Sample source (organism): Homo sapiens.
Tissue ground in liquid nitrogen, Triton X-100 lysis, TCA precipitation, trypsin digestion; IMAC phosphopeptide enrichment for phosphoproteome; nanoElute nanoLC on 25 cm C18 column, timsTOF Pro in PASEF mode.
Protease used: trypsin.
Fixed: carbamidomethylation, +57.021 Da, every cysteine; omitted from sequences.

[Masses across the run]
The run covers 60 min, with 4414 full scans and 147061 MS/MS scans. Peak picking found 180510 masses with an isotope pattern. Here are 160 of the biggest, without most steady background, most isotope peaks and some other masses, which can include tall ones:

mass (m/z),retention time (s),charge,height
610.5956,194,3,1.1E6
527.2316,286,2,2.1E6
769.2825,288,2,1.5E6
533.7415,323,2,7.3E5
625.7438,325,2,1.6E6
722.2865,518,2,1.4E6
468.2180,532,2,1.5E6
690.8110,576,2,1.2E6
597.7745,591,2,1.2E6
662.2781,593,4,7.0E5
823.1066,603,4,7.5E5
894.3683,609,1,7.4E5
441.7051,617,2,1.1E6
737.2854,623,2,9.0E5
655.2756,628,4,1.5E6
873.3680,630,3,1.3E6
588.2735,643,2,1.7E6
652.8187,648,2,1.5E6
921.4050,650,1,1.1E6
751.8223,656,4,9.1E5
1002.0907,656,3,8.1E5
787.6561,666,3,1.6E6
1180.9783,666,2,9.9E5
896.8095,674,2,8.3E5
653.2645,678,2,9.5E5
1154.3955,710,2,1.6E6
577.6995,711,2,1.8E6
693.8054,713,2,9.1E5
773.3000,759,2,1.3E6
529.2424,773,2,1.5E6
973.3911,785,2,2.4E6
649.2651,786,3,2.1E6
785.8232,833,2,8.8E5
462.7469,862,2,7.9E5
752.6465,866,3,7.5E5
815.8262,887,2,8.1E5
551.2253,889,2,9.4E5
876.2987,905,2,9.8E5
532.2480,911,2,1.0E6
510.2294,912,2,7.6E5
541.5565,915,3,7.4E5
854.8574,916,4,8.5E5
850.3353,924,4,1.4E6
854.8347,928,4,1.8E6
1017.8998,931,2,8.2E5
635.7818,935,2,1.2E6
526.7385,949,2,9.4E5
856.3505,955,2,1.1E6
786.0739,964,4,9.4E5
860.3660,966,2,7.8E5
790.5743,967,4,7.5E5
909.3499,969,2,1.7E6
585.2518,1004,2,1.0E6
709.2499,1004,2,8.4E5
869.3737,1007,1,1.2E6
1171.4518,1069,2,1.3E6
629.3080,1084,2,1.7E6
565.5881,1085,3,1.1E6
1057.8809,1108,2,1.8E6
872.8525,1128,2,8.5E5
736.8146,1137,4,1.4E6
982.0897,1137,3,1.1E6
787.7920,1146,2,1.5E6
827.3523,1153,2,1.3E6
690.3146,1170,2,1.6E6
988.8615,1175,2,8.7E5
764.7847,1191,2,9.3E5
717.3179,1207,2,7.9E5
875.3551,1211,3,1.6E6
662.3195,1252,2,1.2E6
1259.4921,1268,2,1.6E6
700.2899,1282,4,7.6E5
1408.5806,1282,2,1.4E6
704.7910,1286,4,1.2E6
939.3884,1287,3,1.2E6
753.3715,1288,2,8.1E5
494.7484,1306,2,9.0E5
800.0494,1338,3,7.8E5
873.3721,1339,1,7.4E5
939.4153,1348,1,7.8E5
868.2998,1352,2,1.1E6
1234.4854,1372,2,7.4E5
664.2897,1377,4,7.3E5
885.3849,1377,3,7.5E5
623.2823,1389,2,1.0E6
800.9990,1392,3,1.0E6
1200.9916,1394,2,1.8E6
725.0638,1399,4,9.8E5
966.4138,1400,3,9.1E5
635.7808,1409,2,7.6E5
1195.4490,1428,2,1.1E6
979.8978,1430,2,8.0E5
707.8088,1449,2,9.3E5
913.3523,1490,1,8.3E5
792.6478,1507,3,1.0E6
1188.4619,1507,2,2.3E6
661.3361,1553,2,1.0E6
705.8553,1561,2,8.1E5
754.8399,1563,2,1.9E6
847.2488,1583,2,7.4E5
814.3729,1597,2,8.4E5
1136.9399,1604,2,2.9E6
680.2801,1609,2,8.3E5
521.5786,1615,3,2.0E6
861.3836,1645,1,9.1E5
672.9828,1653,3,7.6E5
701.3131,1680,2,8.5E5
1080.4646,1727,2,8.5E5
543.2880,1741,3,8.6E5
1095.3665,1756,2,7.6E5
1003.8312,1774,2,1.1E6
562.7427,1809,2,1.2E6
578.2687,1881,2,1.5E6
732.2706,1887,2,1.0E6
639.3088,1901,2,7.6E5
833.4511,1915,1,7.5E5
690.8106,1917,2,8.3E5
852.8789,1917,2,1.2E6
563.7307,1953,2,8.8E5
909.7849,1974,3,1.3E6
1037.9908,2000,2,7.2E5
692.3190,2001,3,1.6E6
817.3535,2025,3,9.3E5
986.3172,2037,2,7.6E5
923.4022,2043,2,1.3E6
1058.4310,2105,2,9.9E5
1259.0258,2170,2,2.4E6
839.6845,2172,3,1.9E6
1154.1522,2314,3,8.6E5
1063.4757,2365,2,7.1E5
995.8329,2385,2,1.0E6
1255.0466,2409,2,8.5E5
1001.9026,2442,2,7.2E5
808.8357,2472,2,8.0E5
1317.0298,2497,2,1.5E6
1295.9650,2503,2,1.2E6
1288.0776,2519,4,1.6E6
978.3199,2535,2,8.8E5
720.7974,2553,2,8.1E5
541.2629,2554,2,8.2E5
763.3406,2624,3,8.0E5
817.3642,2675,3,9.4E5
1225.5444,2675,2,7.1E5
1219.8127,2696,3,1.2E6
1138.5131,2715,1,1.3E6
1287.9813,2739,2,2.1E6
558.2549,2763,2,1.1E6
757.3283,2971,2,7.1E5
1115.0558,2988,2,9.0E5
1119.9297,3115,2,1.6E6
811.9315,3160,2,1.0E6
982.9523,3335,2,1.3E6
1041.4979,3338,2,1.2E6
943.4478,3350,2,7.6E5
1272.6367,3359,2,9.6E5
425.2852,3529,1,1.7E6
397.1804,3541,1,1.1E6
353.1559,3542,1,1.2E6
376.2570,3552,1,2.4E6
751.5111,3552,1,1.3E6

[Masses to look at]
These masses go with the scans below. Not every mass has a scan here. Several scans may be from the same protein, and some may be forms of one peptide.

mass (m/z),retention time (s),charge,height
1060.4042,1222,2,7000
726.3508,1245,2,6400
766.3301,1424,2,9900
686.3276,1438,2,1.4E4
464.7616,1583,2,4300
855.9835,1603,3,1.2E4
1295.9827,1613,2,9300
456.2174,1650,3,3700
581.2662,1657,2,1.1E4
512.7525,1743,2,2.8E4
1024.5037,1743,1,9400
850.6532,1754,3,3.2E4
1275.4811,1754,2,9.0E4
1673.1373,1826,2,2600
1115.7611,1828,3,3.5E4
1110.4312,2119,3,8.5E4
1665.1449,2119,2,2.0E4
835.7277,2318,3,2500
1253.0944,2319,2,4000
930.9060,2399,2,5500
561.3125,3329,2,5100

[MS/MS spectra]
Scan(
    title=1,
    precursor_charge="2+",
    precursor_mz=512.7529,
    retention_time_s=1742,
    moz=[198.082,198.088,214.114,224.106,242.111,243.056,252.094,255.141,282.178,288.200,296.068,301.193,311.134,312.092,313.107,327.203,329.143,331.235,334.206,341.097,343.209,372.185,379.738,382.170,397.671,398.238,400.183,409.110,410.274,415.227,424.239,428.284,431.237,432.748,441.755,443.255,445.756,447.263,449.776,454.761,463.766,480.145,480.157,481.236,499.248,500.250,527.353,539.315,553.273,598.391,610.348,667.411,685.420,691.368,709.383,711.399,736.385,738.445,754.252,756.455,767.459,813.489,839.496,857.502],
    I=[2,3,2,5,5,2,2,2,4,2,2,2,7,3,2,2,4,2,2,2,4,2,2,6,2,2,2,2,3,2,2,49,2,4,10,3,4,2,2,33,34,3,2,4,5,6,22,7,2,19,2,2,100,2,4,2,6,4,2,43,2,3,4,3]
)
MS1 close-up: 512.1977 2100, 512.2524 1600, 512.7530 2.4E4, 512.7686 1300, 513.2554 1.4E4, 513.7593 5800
Fragment ions: y3 +LAK = 331.235; y4 +P = 428.284; y5 +V = 527.353; y6 +A = 598.391; y7 +S = 685.420; y8 +A = 756.455; y9 +T = 857.502; y4-H2O = 410.274; y7-H2O = 667.411; y7-H2O++ = 334.206; y8-H2O = 738.445; y9-H2O = 839.496; b3-H3PO4 = 242.111; b4-H3PO4 = 329.143; b4-H2O = 409.110; b5-H3PO4 = 400.183; b5-H2O = 480.145; b6-H3PO4 = 499.248; b8-H3PO4 = 709.383; a3 = 312.092; parent-H3PO4++ = 463.766; internal PLA = 282.178
Peptide: S[Phospho]TASAVPLAK (confidence 98%)

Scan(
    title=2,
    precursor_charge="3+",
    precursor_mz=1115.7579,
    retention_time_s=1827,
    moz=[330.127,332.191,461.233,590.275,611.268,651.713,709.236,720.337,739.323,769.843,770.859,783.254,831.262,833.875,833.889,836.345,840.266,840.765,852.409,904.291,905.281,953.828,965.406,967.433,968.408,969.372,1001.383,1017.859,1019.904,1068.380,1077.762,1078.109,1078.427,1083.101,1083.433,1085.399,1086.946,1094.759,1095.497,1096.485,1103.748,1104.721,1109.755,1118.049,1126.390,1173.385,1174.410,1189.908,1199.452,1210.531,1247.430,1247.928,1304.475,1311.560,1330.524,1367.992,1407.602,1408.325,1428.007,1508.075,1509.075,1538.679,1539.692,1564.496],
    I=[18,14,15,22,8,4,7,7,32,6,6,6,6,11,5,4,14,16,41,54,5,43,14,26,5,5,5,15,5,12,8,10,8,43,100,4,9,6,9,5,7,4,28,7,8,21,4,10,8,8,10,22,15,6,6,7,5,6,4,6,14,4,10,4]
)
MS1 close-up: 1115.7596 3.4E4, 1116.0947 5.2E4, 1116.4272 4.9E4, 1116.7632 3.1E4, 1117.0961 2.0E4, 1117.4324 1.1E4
Fragment ions: y3 +GQK = 332.191; y4 +E = 461.233; y5 +E = 590.275; y10 = 1173.385; y11++ +E = 651.713; y12++ +D = 709.236; y13 +M[Oxidation] = 1564.496; y14++ +D = 840.266; y15++ +Q = 904.291; y16++ +V = 953.828; y17++ +Q = 1017.859; y18++ +T = 1068.380; y20++ +QD = 1189.908; y21++ +D = 1247.430; y23++ +QL = 1367.992; b3 +AEE = 330.127; b6 +PPS = 611.268; b7 +Q = 739.323; b8 +L = 852.409; b9 +D = 967.433; b10 +Q = 1095.497; b11 +D = 1210.531; b12 +T = 1311.560; b14 +QV = 1538.679; y14-H2O++ = 831.262; parent-H3PO4+++ = 1083.101; parent-H2O+++ = 1109.755; y14++ M+1 = 840.765; parent-H3PO4+++ M+1 = 1083.433; y21++ M+1 = 1247.928
Peptide: AEEPPSQLDQDTQVQDM[Oxidation]DEGS[Phospho]DDEEEGQK (confidence 99%)

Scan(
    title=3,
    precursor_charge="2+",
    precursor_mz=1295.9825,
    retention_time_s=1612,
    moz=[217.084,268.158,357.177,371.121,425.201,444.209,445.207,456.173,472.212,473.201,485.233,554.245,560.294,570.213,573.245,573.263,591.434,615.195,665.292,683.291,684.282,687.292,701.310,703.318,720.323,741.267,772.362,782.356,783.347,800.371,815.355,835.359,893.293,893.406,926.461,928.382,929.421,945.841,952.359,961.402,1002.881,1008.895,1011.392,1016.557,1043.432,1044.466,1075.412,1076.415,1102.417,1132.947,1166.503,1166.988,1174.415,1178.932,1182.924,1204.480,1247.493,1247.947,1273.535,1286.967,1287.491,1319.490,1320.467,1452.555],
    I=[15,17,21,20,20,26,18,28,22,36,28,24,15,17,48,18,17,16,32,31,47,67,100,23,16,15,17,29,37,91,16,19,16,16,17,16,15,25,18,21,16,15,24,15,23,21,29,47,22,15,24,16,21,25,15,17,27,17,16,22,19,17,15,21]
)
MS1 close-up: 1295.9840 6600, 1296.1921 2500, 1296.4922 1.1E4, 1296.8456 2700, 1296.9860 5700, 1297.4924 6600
Fragment ions: y16++ = 945.841; b3 +LDQ = 357.177; b4 +D = 472.212; b5 +T = 573.245; b6 +Q = 701.310; b7 +V = 800.371; y4-NH3 = 444.209; y10-H3PO4 = 1075.412; y11-H3PO4 = 1204.480; y12-H3PO4 = 1319.490; y18-H3PO4++ = 1011.392; y20-H3PO4++ = 1132.947; b6-H2O = 683.291; b6-NH3 = 684.282; b7-H2O = 782.356; b7-NH3 = 783.347; parent-H2O++ = 1286.967; parent-NH3++ = 1287.491; internal QDTQ = 473.201
Peptide: LDQDTQVQDMDEGS[Phospho]DDEEEGQK (confidence 85%)

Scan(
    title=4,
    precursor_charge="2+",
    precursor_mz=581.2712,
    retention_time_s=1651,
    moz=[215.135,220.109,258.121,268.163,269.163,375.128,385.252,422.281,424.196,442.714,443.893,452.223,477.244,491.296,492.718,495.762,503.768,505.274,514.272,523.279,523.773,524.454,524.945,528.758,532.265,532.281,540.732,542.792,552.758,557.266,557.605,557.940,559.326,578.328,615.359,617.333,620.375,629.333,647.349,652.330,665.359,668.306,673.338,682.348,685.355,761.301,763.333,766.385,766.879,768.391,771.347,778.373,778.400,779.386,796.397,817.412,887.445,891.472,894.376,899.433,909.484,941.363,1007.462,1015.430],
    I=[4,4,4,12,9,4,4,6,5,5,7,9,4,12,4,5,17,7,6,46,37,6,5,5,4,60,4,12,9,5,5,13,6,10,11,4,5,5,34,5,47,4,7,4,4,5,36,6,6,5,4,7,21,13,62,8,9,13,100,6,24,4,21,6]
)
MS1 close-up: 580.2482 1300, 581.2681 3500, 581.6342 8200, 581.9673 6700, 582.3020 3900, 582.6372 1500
Fragment ions: y3 +FKK = 422.281; y6 +SSS[Phospho] = 763.333; y7 +M = 894.376; y8 +L = 1007.462; y9++ +P = 552.758; b3 +GPL = 268.163; b9 = 1015.430; y4-H3PO4 = 491.296; y5-H3PO4 = 578.328; y6-H3PO4 = 665.359; y7-H3PO4 = 796.397; y8-H3PO4 = 909.484; y9-H3PO4++ = 503.768; parent-H3PO4++ = 532.281
Peptide: GPLMSSS[Phospho]FKK (confidence 85%); alternatively GPLMSS[Phospho]SFKK (confidence 10%)
These differ only in where the modification sits.

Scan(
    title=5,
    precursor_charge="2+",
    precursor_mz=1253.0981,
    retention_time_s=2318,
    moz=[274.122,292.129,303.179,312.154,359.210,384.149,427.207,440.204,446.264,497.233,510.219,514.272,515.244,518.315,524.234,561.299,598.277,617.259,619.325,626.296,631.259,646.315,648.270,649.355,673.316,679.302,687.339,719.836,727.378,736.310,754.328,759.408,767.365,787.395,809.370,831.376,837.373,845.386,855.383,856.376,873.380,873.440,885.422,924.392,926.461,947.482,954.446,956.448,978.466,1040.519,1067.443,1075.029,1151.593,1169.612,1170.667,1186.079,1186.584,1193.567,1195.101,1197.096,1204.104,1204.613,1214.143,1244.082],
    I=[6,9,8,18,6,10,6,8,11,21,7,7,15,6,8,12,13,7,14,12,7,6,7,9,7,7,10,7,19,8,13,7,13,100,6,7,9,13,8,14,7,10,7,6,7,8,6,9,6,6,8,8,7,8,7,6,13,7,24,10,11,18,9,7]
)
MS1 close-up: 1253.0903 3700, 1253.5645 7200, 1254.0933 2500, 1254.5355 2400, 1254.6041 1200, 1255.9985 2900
Fragment ions: y4 = 446.264; y5 +D = 561.299; y7 +PE = 787.395; y14++ = 767.365; b6 = 515.244; b10 = 873.380; y6-NH3 = 673.316; y11-NH3 = 1151.593; y12-H3PO4++ = 619.325; b3-H2O = 312.154; b6-H2O = 497.233; b9-H2O = 754.328; b10-H2O = 855.383; b11-H2O = 954.446; parent-H3PO4++ = 1204.104; parent-H2O++ = 1244.082; internal PTS[Phospho]PGK = 648.270; parent-H3PO4++ M+1 = 1204.613
Peptide: ELSGGAEAGTVPTS[Phospho]PGKVPEDSLAR (confidence 80%); alternatively ELSGGAEAGTVPT[Phospho]SPGKVPEDSLAR (confidence 10%)
These differ only in where the modification sits.

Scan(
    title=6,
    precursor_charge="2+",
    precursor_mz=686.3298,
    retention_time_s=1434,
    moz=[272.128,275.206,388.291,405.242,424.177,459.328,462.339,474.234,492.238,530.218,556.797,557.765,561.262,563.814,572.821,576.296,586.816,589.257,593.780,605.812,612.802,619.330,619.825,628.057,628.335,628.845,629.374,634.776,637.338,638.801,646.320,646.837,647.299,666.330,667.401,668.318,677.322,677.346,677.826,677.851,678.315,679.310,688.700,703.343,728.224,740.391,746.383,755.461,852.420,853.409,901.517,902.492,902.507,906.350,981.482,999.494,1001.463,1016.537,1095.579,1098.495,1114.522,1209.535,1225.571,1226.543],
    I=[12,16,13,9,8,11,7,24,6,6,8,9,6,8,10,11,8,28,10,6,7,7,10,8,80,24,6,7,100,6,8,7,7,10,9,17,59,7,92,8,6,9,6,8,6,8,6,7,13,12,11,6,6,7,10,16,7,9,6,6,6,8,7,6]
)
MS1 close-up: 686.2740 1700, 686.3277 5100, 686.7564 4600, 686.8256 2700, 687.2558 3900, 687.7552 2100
Fragment ions: y2 +KK = 275.206; y3 +L = 388.291; y4 +A = 459.328; y7 +S[Phospho]PE = 852.420; y8 +F = 999.494; y9 +D = 1114.522; y9++ = 557.765; b10 = 1225.571; y6-H2O = 667.401; y8-H3PO4 = 901.517; y8-H2O = 981.482; y9-H3PO4 = 1016.537; y10-H3PO4++ = 572.821; y10-H2O++ = 612.802; b5-H3PO4 = 589.257; parent-H3PO4++ = 637.338; parent-H2O++ = 677.322; parent-NH3++ = 677.826
Peptide: EKDFS[Phospho]PEALKK (confidence 99%)

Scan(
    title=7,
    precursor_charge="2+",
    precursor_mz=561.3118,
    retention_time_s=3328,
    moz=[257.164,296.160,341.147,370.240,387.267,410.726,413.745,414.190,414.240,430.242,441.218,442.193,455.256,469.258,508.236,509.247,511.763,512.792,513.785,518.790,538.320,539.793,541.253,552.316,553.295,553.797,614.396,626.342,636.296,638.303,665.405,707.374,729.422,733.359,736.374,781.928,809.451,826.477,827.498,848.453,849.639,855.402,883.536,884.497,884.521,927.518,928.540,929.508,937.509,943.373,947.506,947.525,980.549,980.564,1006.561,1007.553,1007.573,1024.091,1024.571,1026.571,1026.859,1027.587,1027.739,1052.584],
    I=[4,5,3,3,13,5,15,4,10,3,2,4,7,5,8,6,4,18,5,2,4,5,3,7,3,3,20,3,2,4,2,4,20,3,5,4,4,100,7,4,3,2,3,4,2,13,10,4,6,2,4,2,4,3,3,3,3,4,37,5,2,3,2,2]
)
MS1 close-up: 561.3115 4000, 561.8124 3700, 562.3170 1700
Fragment ions: y3 +IVR = 387.267; y5 +QV = 614.396; y6 +D = 729.422; y7 +P = 826.477; y7++ = 413.745; y8 +T = 927.518; y9 +P = 1024.571; y9++ = 512.792; b3 +PPT = 296.160; b5 +PD = 508.236; b6 +Q = 636.296; b8 +VI = 848.453; b9 +V = 947.525; y2-NH3 = 257.164; y3-NH3 = 370.240; y7-NH3 = 809.451; y8-H2O++ = 455.256; y9-H2O = 1006.561; y9-NH3 = 1007.553; b9-H2O = 929.508; parent-H2O++ = 552.316; internal PDQ = 341.147; internal TPDQ = 442.193; internal PDQVI = 553.295
Peptide: PPTPDQVIVR (confidence 99%)

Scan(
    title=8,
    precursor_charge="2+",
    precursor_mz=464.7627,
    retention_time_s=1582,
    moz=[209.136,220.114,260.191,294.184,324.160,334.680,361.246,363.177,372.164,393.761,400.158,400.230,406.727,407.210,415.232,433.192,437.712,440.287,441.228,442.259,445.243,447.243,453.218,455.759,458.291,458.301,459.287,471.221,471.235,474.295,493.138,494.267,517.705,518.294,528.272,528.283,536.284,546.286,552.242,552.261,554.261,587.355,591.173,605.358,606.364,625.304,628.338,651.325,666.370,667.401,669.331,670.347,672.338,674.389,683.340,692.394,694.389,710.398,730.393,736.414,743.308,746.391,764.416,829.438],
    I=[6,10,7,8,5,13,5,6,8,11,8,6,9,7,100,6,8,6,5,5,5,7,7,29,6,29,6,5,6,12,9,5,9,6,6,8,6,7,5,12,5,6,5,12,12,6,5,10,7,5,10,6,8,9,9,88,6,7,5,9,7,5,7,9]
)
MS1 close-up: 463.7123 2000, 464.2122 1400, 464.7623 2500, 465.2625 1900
Fragment ions: y3 +TLK = 361.246; y4 +P = 458.301; y5 +F = 605.358; y6 +S = 692.394; y7++ +H = 415.232; b4 = 471.235; b6 +PT = 669.331; y4-H2O = 440.287; y5-H2O = 587.355; y5-H2O++ = 294.184; y6-H2O = 674.389; y7-NH3++ = 406.727; b4-H2O = 453.218; b6-H2O = 651.325; b7-H2O = 764.416; a2 = 209.136; parent-H2O++ = 455.759; internal HSF = 372.164
Peptide: VHSFPTLK (confidence 95%)

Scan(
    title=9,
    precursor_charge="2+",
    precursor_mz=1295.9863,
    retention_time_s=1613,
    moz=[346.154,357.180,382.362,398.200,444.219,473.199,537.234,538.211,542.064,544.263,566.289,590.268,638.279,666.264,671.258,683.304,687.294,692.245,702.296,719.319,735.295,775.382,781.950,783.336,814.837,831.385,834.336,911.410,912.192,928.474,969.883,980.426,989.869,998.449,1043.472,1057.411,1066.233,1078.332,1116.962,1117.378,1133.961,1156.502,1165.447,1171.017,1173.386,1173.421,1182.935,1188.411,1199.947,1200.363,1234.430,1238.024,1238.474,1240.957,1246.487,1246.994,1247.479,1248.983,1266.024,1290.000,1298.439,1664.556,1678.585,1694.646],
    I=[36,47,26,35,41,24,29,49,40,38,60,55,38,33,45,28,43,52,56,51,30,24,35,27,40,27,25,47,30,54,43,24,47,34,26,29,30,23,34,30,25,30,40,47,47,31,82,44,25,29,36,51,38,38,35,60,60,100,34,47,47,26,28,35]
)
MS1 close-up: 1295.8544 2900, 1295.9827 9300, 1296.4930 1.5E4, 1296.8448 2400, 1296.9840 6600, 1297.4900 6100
Fragment ions: y5 = 590.268; y6 +E = 719.319; y7 +D = 834.336; y10 +GS[Phospho]D = 1173.386; b3 +LDQ = 357.180; b9 = 1043.472; y6-NH3 = 702.296; y20-NH3++ = 1173.421; b6-H2O = 683.304; b8-NH3 = 911.410; b10-H2O = 1156.502; parent-H3PO4++ = 1246.994
Peptide: LDQDTQVQDMDEGS[Phospho]DDEEEGQK (confidence 75%)

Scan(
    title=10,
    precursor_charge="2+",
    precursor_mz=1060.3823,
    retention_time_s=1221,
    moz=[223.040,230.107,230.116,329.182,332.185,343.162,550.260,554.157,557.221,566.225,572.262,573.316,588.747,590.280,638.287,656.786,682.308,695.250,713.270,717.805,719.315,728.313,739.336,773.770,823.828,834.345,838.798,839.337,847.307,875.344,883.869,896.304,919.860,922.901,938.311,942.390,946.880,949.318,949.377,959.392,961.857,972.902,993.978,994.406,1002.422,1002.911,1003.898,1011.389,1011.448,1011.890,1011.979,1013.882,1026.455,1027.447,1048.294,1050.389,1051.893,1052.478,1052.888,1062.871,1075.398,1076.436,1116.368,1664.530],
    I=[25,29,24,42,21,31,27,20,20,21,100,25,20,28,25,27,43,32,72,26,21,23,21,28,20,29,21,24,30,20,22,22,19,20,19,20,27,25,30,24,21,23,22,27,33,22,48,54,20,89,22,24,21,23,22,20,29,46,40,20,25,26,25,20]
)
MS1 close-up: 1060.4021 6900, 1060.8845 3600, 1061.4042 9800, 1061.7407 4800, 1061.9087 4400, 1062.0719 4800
Fragment ions: y5 = 590.280; y6 +E = 719.315; y7 +D = 834.345; y8 +D = 949.377; y9 +S[Phospho] = 1116.368; y15++ = 896.304; b2 +TQ = 230.116; b3 +V = 329.182; b5 +QD = 572.262; y10-H3PO4 = 1075.398; y15-H3PO4++ = 847.307; parent-H3PO4++ = 1011.389; parent-NH3++ = 1051.893; internal VQD = 343.162; parent-H3PO4++ M+1 = 1011.890
Peptide: TQVQDMDEGS[Phospho]DDEEEGQK (confidence 99%)

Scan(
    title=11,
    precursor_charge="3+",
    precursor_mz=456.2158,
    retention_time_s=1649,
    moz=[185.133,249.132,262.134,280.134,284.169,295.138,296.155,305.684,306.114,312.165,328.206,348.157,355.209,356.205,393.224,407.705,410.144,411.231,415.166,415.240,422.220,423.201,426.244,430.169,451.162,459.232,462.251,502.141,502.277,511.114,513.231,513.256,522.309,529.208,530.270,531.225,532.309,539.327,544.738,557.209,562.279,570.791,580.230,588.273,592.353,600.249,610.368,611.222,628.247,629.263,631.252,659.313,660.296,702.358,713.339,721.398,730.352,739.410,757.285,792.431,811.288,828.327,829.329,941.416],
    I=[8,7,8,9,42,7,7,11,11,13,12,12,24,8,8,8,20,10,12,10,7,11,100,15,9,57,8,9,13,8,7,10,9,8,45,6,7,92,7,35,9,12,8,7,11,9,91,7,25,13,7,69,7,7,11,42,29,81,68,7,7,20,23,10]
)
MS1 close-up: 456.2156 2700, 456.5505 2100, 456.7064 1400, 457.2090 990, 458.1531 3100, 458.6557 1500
Fragment ions: y2 +HK = 284.169; y3 +A = 355.209; y4 +A = 426.244; y5 +L = 539.327; y6 +A = 610.368; y6++ = 305.684; y7 +E = 739.410; b3 +KS[Phospho]N = 410.144; b4 +F = 557.209; b5 +A = 628.247; b6 +E = 757.285; b7 +A = 828.327; b8 +L = 941.416; y5-NH3 = 522.309; y7-H2O = 721.398; y8-H2O = 792.431; y11-H3PO4++ = 570.791; b3-H3PO4 = 312.165; b4-H3PO4 = 459.232; b5-H3PO4 = 530.270; b5-NH3 = 611.222; b5-NH3++ = 306.114; b6-H3PO4 = 659.313; b7-H3PO4 = 730.352; b7-NH3 = 811.288; b8-H3PO4++ = 422.220; a5 = 600.249; internal FAE = 348.157; internal LAAH = 393.224
Peptide: KS[Phospho]NFAEALAAHK (confidence 99%)

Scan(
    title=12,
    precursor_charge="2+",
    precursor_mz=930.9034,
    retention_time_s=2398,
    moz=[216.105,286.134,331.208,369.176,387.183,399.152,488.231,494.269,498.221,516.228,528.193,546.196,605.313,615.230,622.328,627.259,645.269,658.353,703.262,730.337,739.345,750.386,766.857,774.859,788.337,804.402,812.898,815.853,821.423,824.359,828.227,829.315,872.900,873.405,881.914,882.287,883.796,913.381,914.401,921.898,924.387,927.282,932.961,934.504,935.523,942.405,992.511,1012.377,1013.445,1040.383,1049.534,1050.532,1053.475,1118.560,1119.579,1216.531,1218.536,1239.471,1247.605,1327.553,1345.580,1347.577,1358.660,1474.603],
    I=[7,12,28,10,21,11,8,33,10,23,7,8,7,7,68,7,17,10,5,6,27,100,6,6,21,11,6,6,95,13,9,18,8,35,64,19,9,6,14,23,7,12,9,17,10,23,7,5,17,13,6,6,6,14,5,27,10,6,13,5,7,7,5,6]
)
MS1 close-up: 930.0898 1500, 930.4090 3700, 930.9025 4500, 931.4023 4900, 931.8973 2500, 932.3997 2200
Fragment ions: y3 +GVR = 331.208; y4 +Y = 494.269; y5 +Q = 622.328; y6 +Q = 750.386; y7 +A = 821.423; y8 +L = 934.504; y9 +D = 1049.534; y10 +S[Phospho] = 1216.531; y11 +E = 1345.580; y12 +E = 1474.603; y13++ +T = 788.337; b3 +VDA = 286.134; b4 +T = 387.183; b5 +E = 516.228; b6 +E = 645.269; b9 +S[Phospho]DL = 1040.383; b11 +AQ = 1239.471; y7-NH3 = 804.402; y10-H3PO4 = 1118.560; y11-H3PO4 = 1247.605; y11-H2O = 1327.553; y13-H3PO4++ = 739.345; y14-H3PO4++ = 774.859; b4-H2O = 369.176; b5-H2O = 498.221; b6-H2O = 627.259; b8-H3PO4 = 829.315; b9-H3PO4 = 942.405; b10-H3PO4 = 1013.445; a5 = 488.231; a9 = 1012.377; parent-H3PO4++ = 881.914; parent-H2O++ = 921.898; y9 M+1 = 1050.532
Peptide: VDATEES[Phospho]DLAQQYGVR (confidence 99%)

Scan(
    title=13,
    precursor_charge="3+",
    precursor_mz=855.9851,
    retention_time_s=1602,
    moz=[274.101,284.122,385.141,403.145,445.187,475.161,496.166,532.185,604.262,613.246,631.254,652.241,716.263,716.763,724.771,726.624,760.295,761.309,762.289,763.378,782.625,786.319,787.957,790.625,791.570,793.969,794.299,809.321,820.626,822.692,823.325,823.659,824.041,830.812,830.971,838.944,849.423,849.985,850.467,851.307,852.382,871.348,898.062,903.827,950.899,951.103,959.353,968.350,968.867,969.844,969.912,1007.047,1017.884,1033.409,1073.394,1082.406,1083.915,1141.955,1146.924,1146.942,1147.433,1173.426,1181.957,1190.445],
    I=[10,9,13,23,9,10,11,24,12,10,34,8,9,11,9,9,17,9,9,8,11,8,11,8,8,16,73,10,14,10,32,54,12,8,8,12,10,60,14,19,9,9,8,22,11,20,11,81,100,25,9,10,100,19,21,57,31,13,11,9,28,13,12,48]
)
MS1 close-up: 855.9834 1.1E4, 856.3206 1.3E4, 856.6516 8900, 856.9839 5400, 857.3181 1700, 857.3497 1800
Fragment ions: y11++ = 716.263; y14++ +M[Oxidation]EV = 903.827; y15++ +E = 968.350; y16++ +V = 1017.884; y17++ +E = 1082.406; y18++ +E = 1146.924; y19++ +S = 1190.445; y19+++ = 793.969; b3 +GES = 274.101; b4 +E = 403.145; b5 +E = 532.185; b6 +V = 631.254; b7 +E = 760.295; y15-H2O++ = 959.353; y17-H3PO4++ = 1033.409; y17-H2O++ = 1073.394; b6-H2O = 613.246; parent-H3PO4+++ = 823.325; parent-H2O+++ = 849.985; internal SEEV = 445.187; internal ESEE = 475.161; y11++ M+1 = 716.763; parent-H3PO4+++ M+1 = 823.659; y18++ M+1 = 1147.433
Peptide: GESEEVEM[Oxidation]EVES[Phospho]DEEDDKQEK (confidence 90%)

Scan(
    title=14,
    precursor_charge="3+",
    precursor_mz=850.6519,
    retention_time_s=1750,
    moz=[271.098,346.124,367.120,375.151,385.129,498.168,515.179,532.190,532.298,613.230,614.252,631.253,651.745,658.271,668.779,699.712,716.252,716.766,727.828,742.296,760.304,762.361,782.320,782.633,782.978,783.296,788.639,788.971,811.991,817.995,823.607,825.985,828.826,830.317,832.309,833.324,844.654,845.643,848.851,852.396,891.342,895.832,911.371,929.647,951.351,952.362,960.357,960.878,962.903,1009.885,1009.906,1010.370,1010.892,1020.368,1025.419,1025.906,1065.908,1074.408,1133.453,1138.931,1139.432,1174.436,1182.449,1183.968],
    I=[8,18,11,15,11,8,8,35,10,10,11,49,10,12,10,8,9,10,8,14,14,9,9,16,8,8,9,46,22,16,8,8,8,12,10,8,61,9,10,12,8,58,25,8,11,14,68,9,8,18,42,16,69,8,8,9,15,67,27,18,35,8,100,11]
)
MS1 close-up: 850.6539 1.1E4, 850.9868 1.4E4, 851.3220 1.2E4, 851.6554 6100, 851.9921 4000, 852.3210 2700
Relative to scan 13, this peptide measures about 16.00 Da lighter. The peaks in common include that scan's b5, b6, b7 and y11++. Shifted by that mass, divided by the ion's charge: scan 13's y14++ to 895.832, y15++ to 960.357, y16++ to 1009.885, y17++ to 1074.408, y18++ to 1138.931.
Fragment ions: y6 = 762.361; y10++ = 651.745; y11++ +E = 716.252; y13++ +EV = 830.317; y14++ +M = 895.832; y15++ +E = 960.357; y16++ +V = 1009.885; y17++ +E = 1074.408; y18++ +E = 1138.931; y19++ +S = 1182.449; y19+++ = 788.639; b5 = 532.190; b6 +V = 631.253; b7 +E = 760.304; b8 +M = 891.342; b9 +E = 1020.368; y15-H3PO4++ = 911.371; y15-H2O++ = 951.351; y17-H3PO4++ = 1025.419; y17-NH3++ = 1065.908; y19-H3PO4++ = 1133.453; b4-H2O = 385.129; b7-H2O = 742.296; parent-H3PO4+++ = 817.995; parent-H2O+++ = 844.654; internal ESE = 346.124; y18++ M+1 = 1139.432
Peptide: GESEEVEMEVES[Phospho]DEEDDKQEK (confidence 99%)

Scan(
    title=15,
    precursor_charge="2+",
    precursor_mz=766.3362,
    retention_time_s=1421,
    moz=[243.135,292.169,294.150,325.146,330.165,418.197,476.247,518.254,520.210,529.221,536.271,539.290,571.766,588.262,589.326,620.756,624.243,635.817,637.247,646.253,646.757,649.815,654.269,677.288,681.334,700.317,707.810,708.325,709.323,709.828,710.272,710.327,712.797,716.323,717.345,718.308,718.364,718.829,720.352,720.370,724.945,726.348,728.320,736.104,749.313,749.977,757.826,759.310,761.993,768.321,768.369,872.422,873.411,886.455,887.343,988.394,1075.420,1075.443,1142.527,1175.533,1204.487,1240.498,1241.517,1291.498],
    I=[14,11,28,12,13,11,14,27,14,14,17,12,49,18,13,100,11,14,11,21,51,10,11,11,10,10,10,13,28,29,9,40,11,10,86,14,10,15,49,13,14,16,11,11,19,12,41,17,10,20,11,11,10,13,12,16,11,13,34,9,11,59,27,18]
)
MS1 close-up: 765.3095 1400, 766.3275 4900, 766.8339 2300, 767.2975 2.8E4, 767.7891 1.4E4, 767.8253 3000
Fragment ions: y4 = 476.247; y5 +L = 589.326; y6 +E = 718.364; y10 = 1240.498; y10++ = 620.756; b2 +YK = 292.169; b4 +PE = 518.254; y10-H3PO4 = 1142.527; y10-H3PO4++ = 571.766; y11-H3PO4++ = 635.817; b6-H3PO4 = 716.323; b8-NH3++ = 520.210; parent-H3PO4++ = 717.345; parent-NH3++ = 757.826
Peptide: YKPES[Phospho]EELTAER (confidence 99%)

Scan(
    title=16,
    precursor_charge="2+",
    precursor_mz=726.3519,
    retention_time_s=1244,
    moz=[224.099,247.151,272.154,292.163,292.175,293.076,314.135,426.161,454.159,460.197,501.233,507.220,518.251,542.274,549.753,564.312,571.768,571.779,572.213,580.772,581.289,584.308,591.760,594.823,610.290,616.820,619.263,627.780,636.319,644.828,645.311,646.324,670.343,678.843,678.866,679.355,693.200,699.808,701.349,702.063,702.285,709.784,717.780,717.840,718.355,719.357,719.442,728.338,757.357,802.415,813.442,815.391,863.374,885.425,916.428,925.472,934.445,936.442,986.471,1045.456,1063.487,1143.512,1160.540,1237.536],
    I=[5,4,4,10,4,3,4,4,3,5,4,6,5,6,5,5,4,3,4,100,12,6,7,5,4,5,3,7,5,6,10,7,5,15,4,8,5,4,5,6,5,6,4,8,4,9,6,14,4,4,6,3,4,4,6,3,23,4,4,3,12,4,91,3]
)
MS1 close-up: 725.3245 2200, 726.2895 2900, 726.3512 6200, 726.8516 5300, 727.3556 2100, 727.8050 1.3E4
Against scan 15, the neutral mass is about 79.97 Da lighter. Recurring here: scan 15's b2. Shifted by that mass, divided by the ion's charge: scan 15's y10 to 1160.540, y10++ to 580.772.
Fragment ions: y8 = 934.445; y9 +E = 1063.487; y10 +P = 1160.540; y10++ = 580.772; b2 +YK = 292.163; b7 = 863.374; y6-NH3 = 701.349; y8-H2O = 916.428; y10-NH3 = 1143.512; y10-H2O++ = 571.768; b4-NH3 = 501.233; parent-NH3++ = 717.840; internal PES = 314.135; internal PESEE = 572.213
Peptide: YKPESEELTAER (confidence 90%)

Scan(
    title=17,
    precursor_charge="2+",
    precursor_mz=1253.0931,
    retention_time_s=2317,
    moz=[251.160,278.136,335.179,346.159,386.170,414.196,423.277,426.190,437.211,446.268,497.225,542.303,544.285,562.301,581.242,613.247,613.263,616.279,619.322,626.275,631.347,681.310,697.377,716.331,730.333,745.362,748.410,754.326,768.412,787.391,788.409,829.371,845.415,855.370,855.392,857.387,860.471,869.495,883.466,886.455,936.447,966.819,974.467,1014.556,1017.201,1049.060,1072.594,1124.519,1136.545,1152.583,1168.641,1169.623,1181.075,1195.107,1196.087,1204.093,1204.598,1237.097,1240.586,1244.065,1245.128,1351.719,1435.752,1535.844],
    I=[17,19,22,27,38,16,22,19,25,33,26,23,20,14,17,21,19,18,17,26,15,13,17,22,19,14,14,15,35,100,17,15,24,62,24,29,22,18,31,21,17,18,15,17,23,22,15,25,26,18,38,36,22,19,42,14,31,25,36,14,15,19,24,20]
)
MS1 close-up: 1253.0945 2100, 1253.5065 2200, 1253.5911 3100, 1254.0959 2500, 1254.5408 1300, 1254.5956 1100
Fragment ions: y4 = 446.268; y7 +PED = 787.391; y8 +V = 886.455; y9 +K = 1014.556; y11 +PG = 1168.641; y12-H3PO4++ = 619.322; y14-H3PO4 = 1435.752; b5-H2O = 426.190; b7-H2O = 626.275; b9-H2O = 754.326; b10-H2O = 855.392; parent-H3PO4++ = 1204.093; parent-H3PO4++ M+1 = 1204.598
Peptide: ELSGGAEAGTVPTS[Phospho]PGKVPEDSLAR (confidence 85%)

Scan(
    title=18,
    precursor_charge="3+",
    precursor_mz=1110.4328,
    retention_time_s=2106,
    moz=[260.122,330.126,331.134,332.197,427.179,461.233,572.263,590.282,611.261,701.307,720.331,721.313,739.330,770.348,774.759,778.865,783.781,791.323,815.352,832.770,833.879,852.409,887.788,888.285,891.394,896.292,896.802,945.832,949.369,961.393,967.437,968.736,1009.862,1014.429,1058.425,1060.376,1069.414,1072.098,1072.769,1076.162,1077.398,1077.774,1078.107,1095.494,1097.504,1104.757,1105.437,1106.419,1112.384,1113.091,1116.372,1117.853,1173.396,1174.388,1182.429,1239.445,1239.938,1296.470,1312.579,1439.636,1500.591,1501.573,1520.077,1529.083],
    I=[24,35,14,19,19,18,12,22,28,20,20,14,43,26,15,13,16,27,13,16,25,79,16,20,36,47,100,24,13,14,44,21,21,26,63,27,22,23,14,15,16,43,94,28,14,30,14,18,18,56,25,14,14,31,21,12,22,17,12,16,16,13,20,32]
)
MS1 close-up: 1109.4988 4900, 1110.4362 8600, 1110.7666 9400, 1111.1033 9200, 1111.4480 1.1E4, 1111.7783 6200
Relative to scan 2, this peptide measures about 15.98 Da lighter. The peaks in common include scan 2's b7, b8, b9, b10, y3, y4, y5 and y10. Moved by the same mass, divided by the ion's charge: scan 2's y15++ to 896.292, y16++ to 945.832, y17++ to 1009.862, y18++ to 1060.376, y21++ to 1239.445.
Fragment ions: y3 +GQK = 332.197; y4 +E = 461.233; y5 +E = 590.282; y8 +DDE = 949.369; y9 +S[Phospho] = 1116.372; y10 +G = 1173.396; y13++ +MDE = 774.759; y15++ +QD = 896.292; y16++ +V = 945.832; y17++ +Q = 1009.862; y18++ +T = 1060.376; y21++ +DQD = 1239.445; y26++ = 1500.591; b3 +AEE = 330.126; b4 +P = 427.179; b6 +PS = 611.261; b7 +Q = 739.330; b8 +L = 852.409; b9 +D = 967.437; b10 +Q = 1095.494; b13 +DTQ = 1439.636; y5-H2O = 572.263; y6-H2O = 701.307; y15-NH3++ = 887.788; b7-H2O = 721.313; parent-H3PO4+++ = 1077.774; parent-NH3+++ = 1104.757; y15-NH3++ M+1 = 888.285; parent-H3PO4+++ M+1 = 1078.107; y21++ M+1 = 1239.938
Peptide: AEEPPSQLDQDTQVQDMDEGS[Phospho]DDEEEGQK (confidence 99%)

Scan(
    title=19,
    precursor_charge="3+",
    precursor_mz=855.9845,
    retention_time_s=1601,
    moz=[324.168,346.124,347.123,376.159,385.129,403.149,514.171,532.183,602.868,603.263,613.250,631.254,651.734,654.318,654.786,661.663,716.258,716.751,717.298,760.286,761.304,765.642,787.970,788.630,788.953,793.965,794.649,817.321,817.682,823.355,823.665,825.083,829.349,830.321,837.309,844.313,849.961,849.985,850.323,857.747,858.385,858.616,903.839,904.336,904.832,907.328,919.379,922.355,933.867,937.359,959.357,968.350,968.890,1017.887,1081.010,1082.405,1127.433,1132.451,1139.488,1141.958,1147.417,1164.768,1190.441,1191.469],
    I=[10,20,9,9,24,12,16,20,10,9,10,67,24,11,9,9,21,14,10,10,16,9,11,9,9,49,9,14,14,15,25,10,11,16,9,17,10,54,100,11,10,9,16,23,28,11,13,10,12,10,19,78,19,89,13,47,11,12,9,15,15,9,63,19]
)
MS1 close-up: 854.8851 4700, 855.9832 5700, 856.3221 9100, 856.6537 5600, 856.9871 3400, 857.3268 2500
The same precursor as scan 13 and at about the same time. Recurring here: scan 13's b7, y11++, y14++, y15++, y16++, y17++, y19++ and y19+++.
Fragment ions: y5++ = 324.168; y10++ = 651.734; y11++ +E = 716.258; y13++ +EV = 830.321; y14++ +M[Oxidation] = 903.839; y15++ +E = 968.350; y16++ +V = 1017.887; y17++ +E = 1082.405; y19++ +SE = 1190.441; y19+++ = 793.965; b4 = 403.149; b5 +E = 532.183; b6 +V = 631.254; b7 +E = 760.286; b8 +M[Oxidation] = 907.328; y15-H3PO4++ = 919.379; y15-H2O++ = 959.357; y16-H3PO4++ = 968.890; b4-H2O = 385.129; b5-H2O = 514.171; b6-H2O = 613.250; parent-H2O+++ = 849.985; parent-NH3+++ = 850.323; internal ESE = 346.124; y14++ M+1 = 904.336; y14++ M+2 = 904.832
Peptide: GESEEVEM[Oxidation]EVES[Phospho]DEEDDKQEK (confidence 90%)

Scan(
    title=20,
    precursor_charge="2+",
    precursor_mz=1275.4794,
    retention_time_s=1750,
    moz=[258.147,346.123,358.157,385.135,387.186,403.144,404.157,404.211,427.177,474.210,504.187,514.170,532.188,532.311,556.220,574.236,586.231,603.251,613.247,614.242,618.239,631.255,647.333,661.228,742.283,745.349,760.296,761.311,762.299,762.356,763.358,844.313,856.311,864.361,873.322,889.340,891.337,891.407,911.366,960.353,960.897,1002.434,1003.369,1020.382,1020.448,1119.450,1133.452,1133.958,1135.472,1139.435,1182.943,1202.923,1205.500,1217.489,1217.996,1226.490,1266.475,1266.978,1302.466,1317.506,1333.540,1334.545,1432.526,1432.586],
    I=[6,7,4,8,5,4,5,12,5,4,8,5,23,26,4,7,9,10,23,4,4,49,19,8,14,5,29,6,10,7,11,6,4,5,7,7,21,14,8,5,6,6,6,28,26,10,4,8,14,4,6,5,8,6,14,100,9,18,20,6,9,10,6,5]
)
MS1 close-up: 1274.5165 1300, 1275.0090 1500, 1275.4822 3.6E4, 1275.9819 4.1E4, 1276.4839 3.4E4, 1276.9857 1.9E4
The same neutral mass as scan 14, in a different charge state and at about the same time. The peaks in common include that scan's b5, b6, b7, b8, b9, y6 and y15++.
Fragment ions: y3 +QEK = 404.211; y4 +K = 532.311; y5 +D = 647.333; y6 +D = 762.356; y7 +E = 891.407; y8 +E = 1020.448; y9 +D = 1135.472; y10 +S[Phospho] = 1302.466; y15++ = 960.353; b4 = 403.144; b5 +E = 532.188; b6 +V = 631.255; b7 +E = 760.296; b8 +M = 891.337; b9 +E = 1020.382; b10 +V = 1119.450; y2-H2O = 258.147; y3-NH3 = 387.186; y8-H2O = 1002.434; y11-H3PO4 = 1333.540; y12-H3PO4 = 1432.586; y15-H3PO4++ = 911.366; y16-H3PO4++ = 960.897; y19-H3PO4++ = 1133.452; b4-H2O = 385.135; b5-H2O = 514.170; b6-H2O = 613.247; b7-H2O = 742.283; b8-H2O = 873.322; b12-H3PO4 = 1317.506; b13-H3PO4 = 1432.526; parent-H3PO4++ = 1226.490; parent-H2O++ = 1266.475; parent-NH3++ = 1266.978; internal ESE = 346.123; internal EEV = 358.157; y19-H3PO4++ M+1 = 1133.958; y11-H3PO4 M+1 = 1334.545
Peptide: GESEEVEMEVES[Phospho]DEEDDKQEK (confidence 99%)

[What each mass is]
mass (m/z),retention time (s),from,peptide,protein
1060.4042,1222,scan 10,TQVQDMDEGS[Phospho]DDEEEGQK,SF3A1
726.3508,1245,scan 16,YKPESEELTAER,P4HB
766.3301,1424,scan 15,YKPES[Phospho]EELTAER,P4HB
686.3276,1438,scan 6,EKDFS[Phospho]PEALKK,EIF3H
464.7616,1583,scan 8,VHSFPTLK,P4HB
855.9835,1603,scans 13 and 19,GESEEVEM[Oxidation]EVES[Phospho]DEEDDKQEK,SF3A1
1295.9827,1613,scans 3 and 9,LDQDTQVQDMDEGS[Phospho]DDEEEGQK,SF3A1
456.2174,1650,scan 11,KS[Phospho]NFAEALAAHK,P4HB
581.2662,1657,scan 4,GPLMSSS[Phospho]FKK (site uncertain),RASA4 (or a close relative)
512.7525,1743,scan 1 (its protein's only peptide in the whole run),S[Phospho]TASAVPLAK,HMGCS2 (rests on one peptide)
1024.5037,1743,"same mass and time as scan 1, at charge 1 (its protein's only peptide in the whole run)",S[Phospho]TASAVPLAK,HMGCS2 (rests on one peptide)
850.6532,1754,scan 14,GESEEVEMEVES[Phospho]DEEDDKQEK,SF3A1
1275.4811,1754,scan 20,GESEEVEMEVES[Phospho]DEEDDKQEK,SF3A1
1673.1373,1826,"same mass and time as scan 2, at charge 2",AEEPPSQLDQDTQVQDM[Oxidation]DEGS[Phospho]DDEEEGQK,SF3A1
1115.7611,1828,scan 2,AEEPPSQLDQDTQVQDM[Oxidation]DEGS[Phospho]DDEEEGQK,SF3A1
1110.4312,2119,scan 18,AEEPPSQLDQDTQVQDMDEGS[Phospho]DDEEEGQK,SF3A1
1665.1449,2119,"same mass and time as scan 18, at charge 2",AEEPPSQLDQDTQVQDMDEGS[Phospho]DDEEEGQK,SF3A1
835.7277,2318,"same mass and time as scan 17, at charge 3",ELSGGAEAGTVPTS[Phospho]PGKVPEDSLAR,RASA4 (or a close relative)
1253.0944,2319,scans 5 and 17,ELSGGAEAGTVPTS[Phospho]PGKVPEDSLAR,RASA4 (or a close relative)
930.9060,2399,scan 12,VDATEES[Phospho]DLAQQYGVR,P4HB
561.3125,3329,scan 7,PPTPDQVIVR,SF3A1

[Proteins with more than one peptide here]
- Scans 2, 3, 7, 10, 13, 14, 18, 19 and 20: 5 peptides of Splicing factor 3A subunit 1 (SF3A1, Q15459). These scans cover residues 318-367 and 381-390 of its 793 residues. Scan 9 may belong here too.
- Scans 4, 5 and 17: 2 peptides of Ras GTPase-activating protein 4 (RASA4, O43374). These scans cover residues 582-591 and 747-771 of its 803 residues. Each could also come from a close relative.
- Scans 8, 11, 12, 15 and 16: 4 peptides of Protein disulfide-isomerase (P4HB, P07237). These scans cover residues 31-42, 82-97, 327-338 and 437-444 of its 508 residues.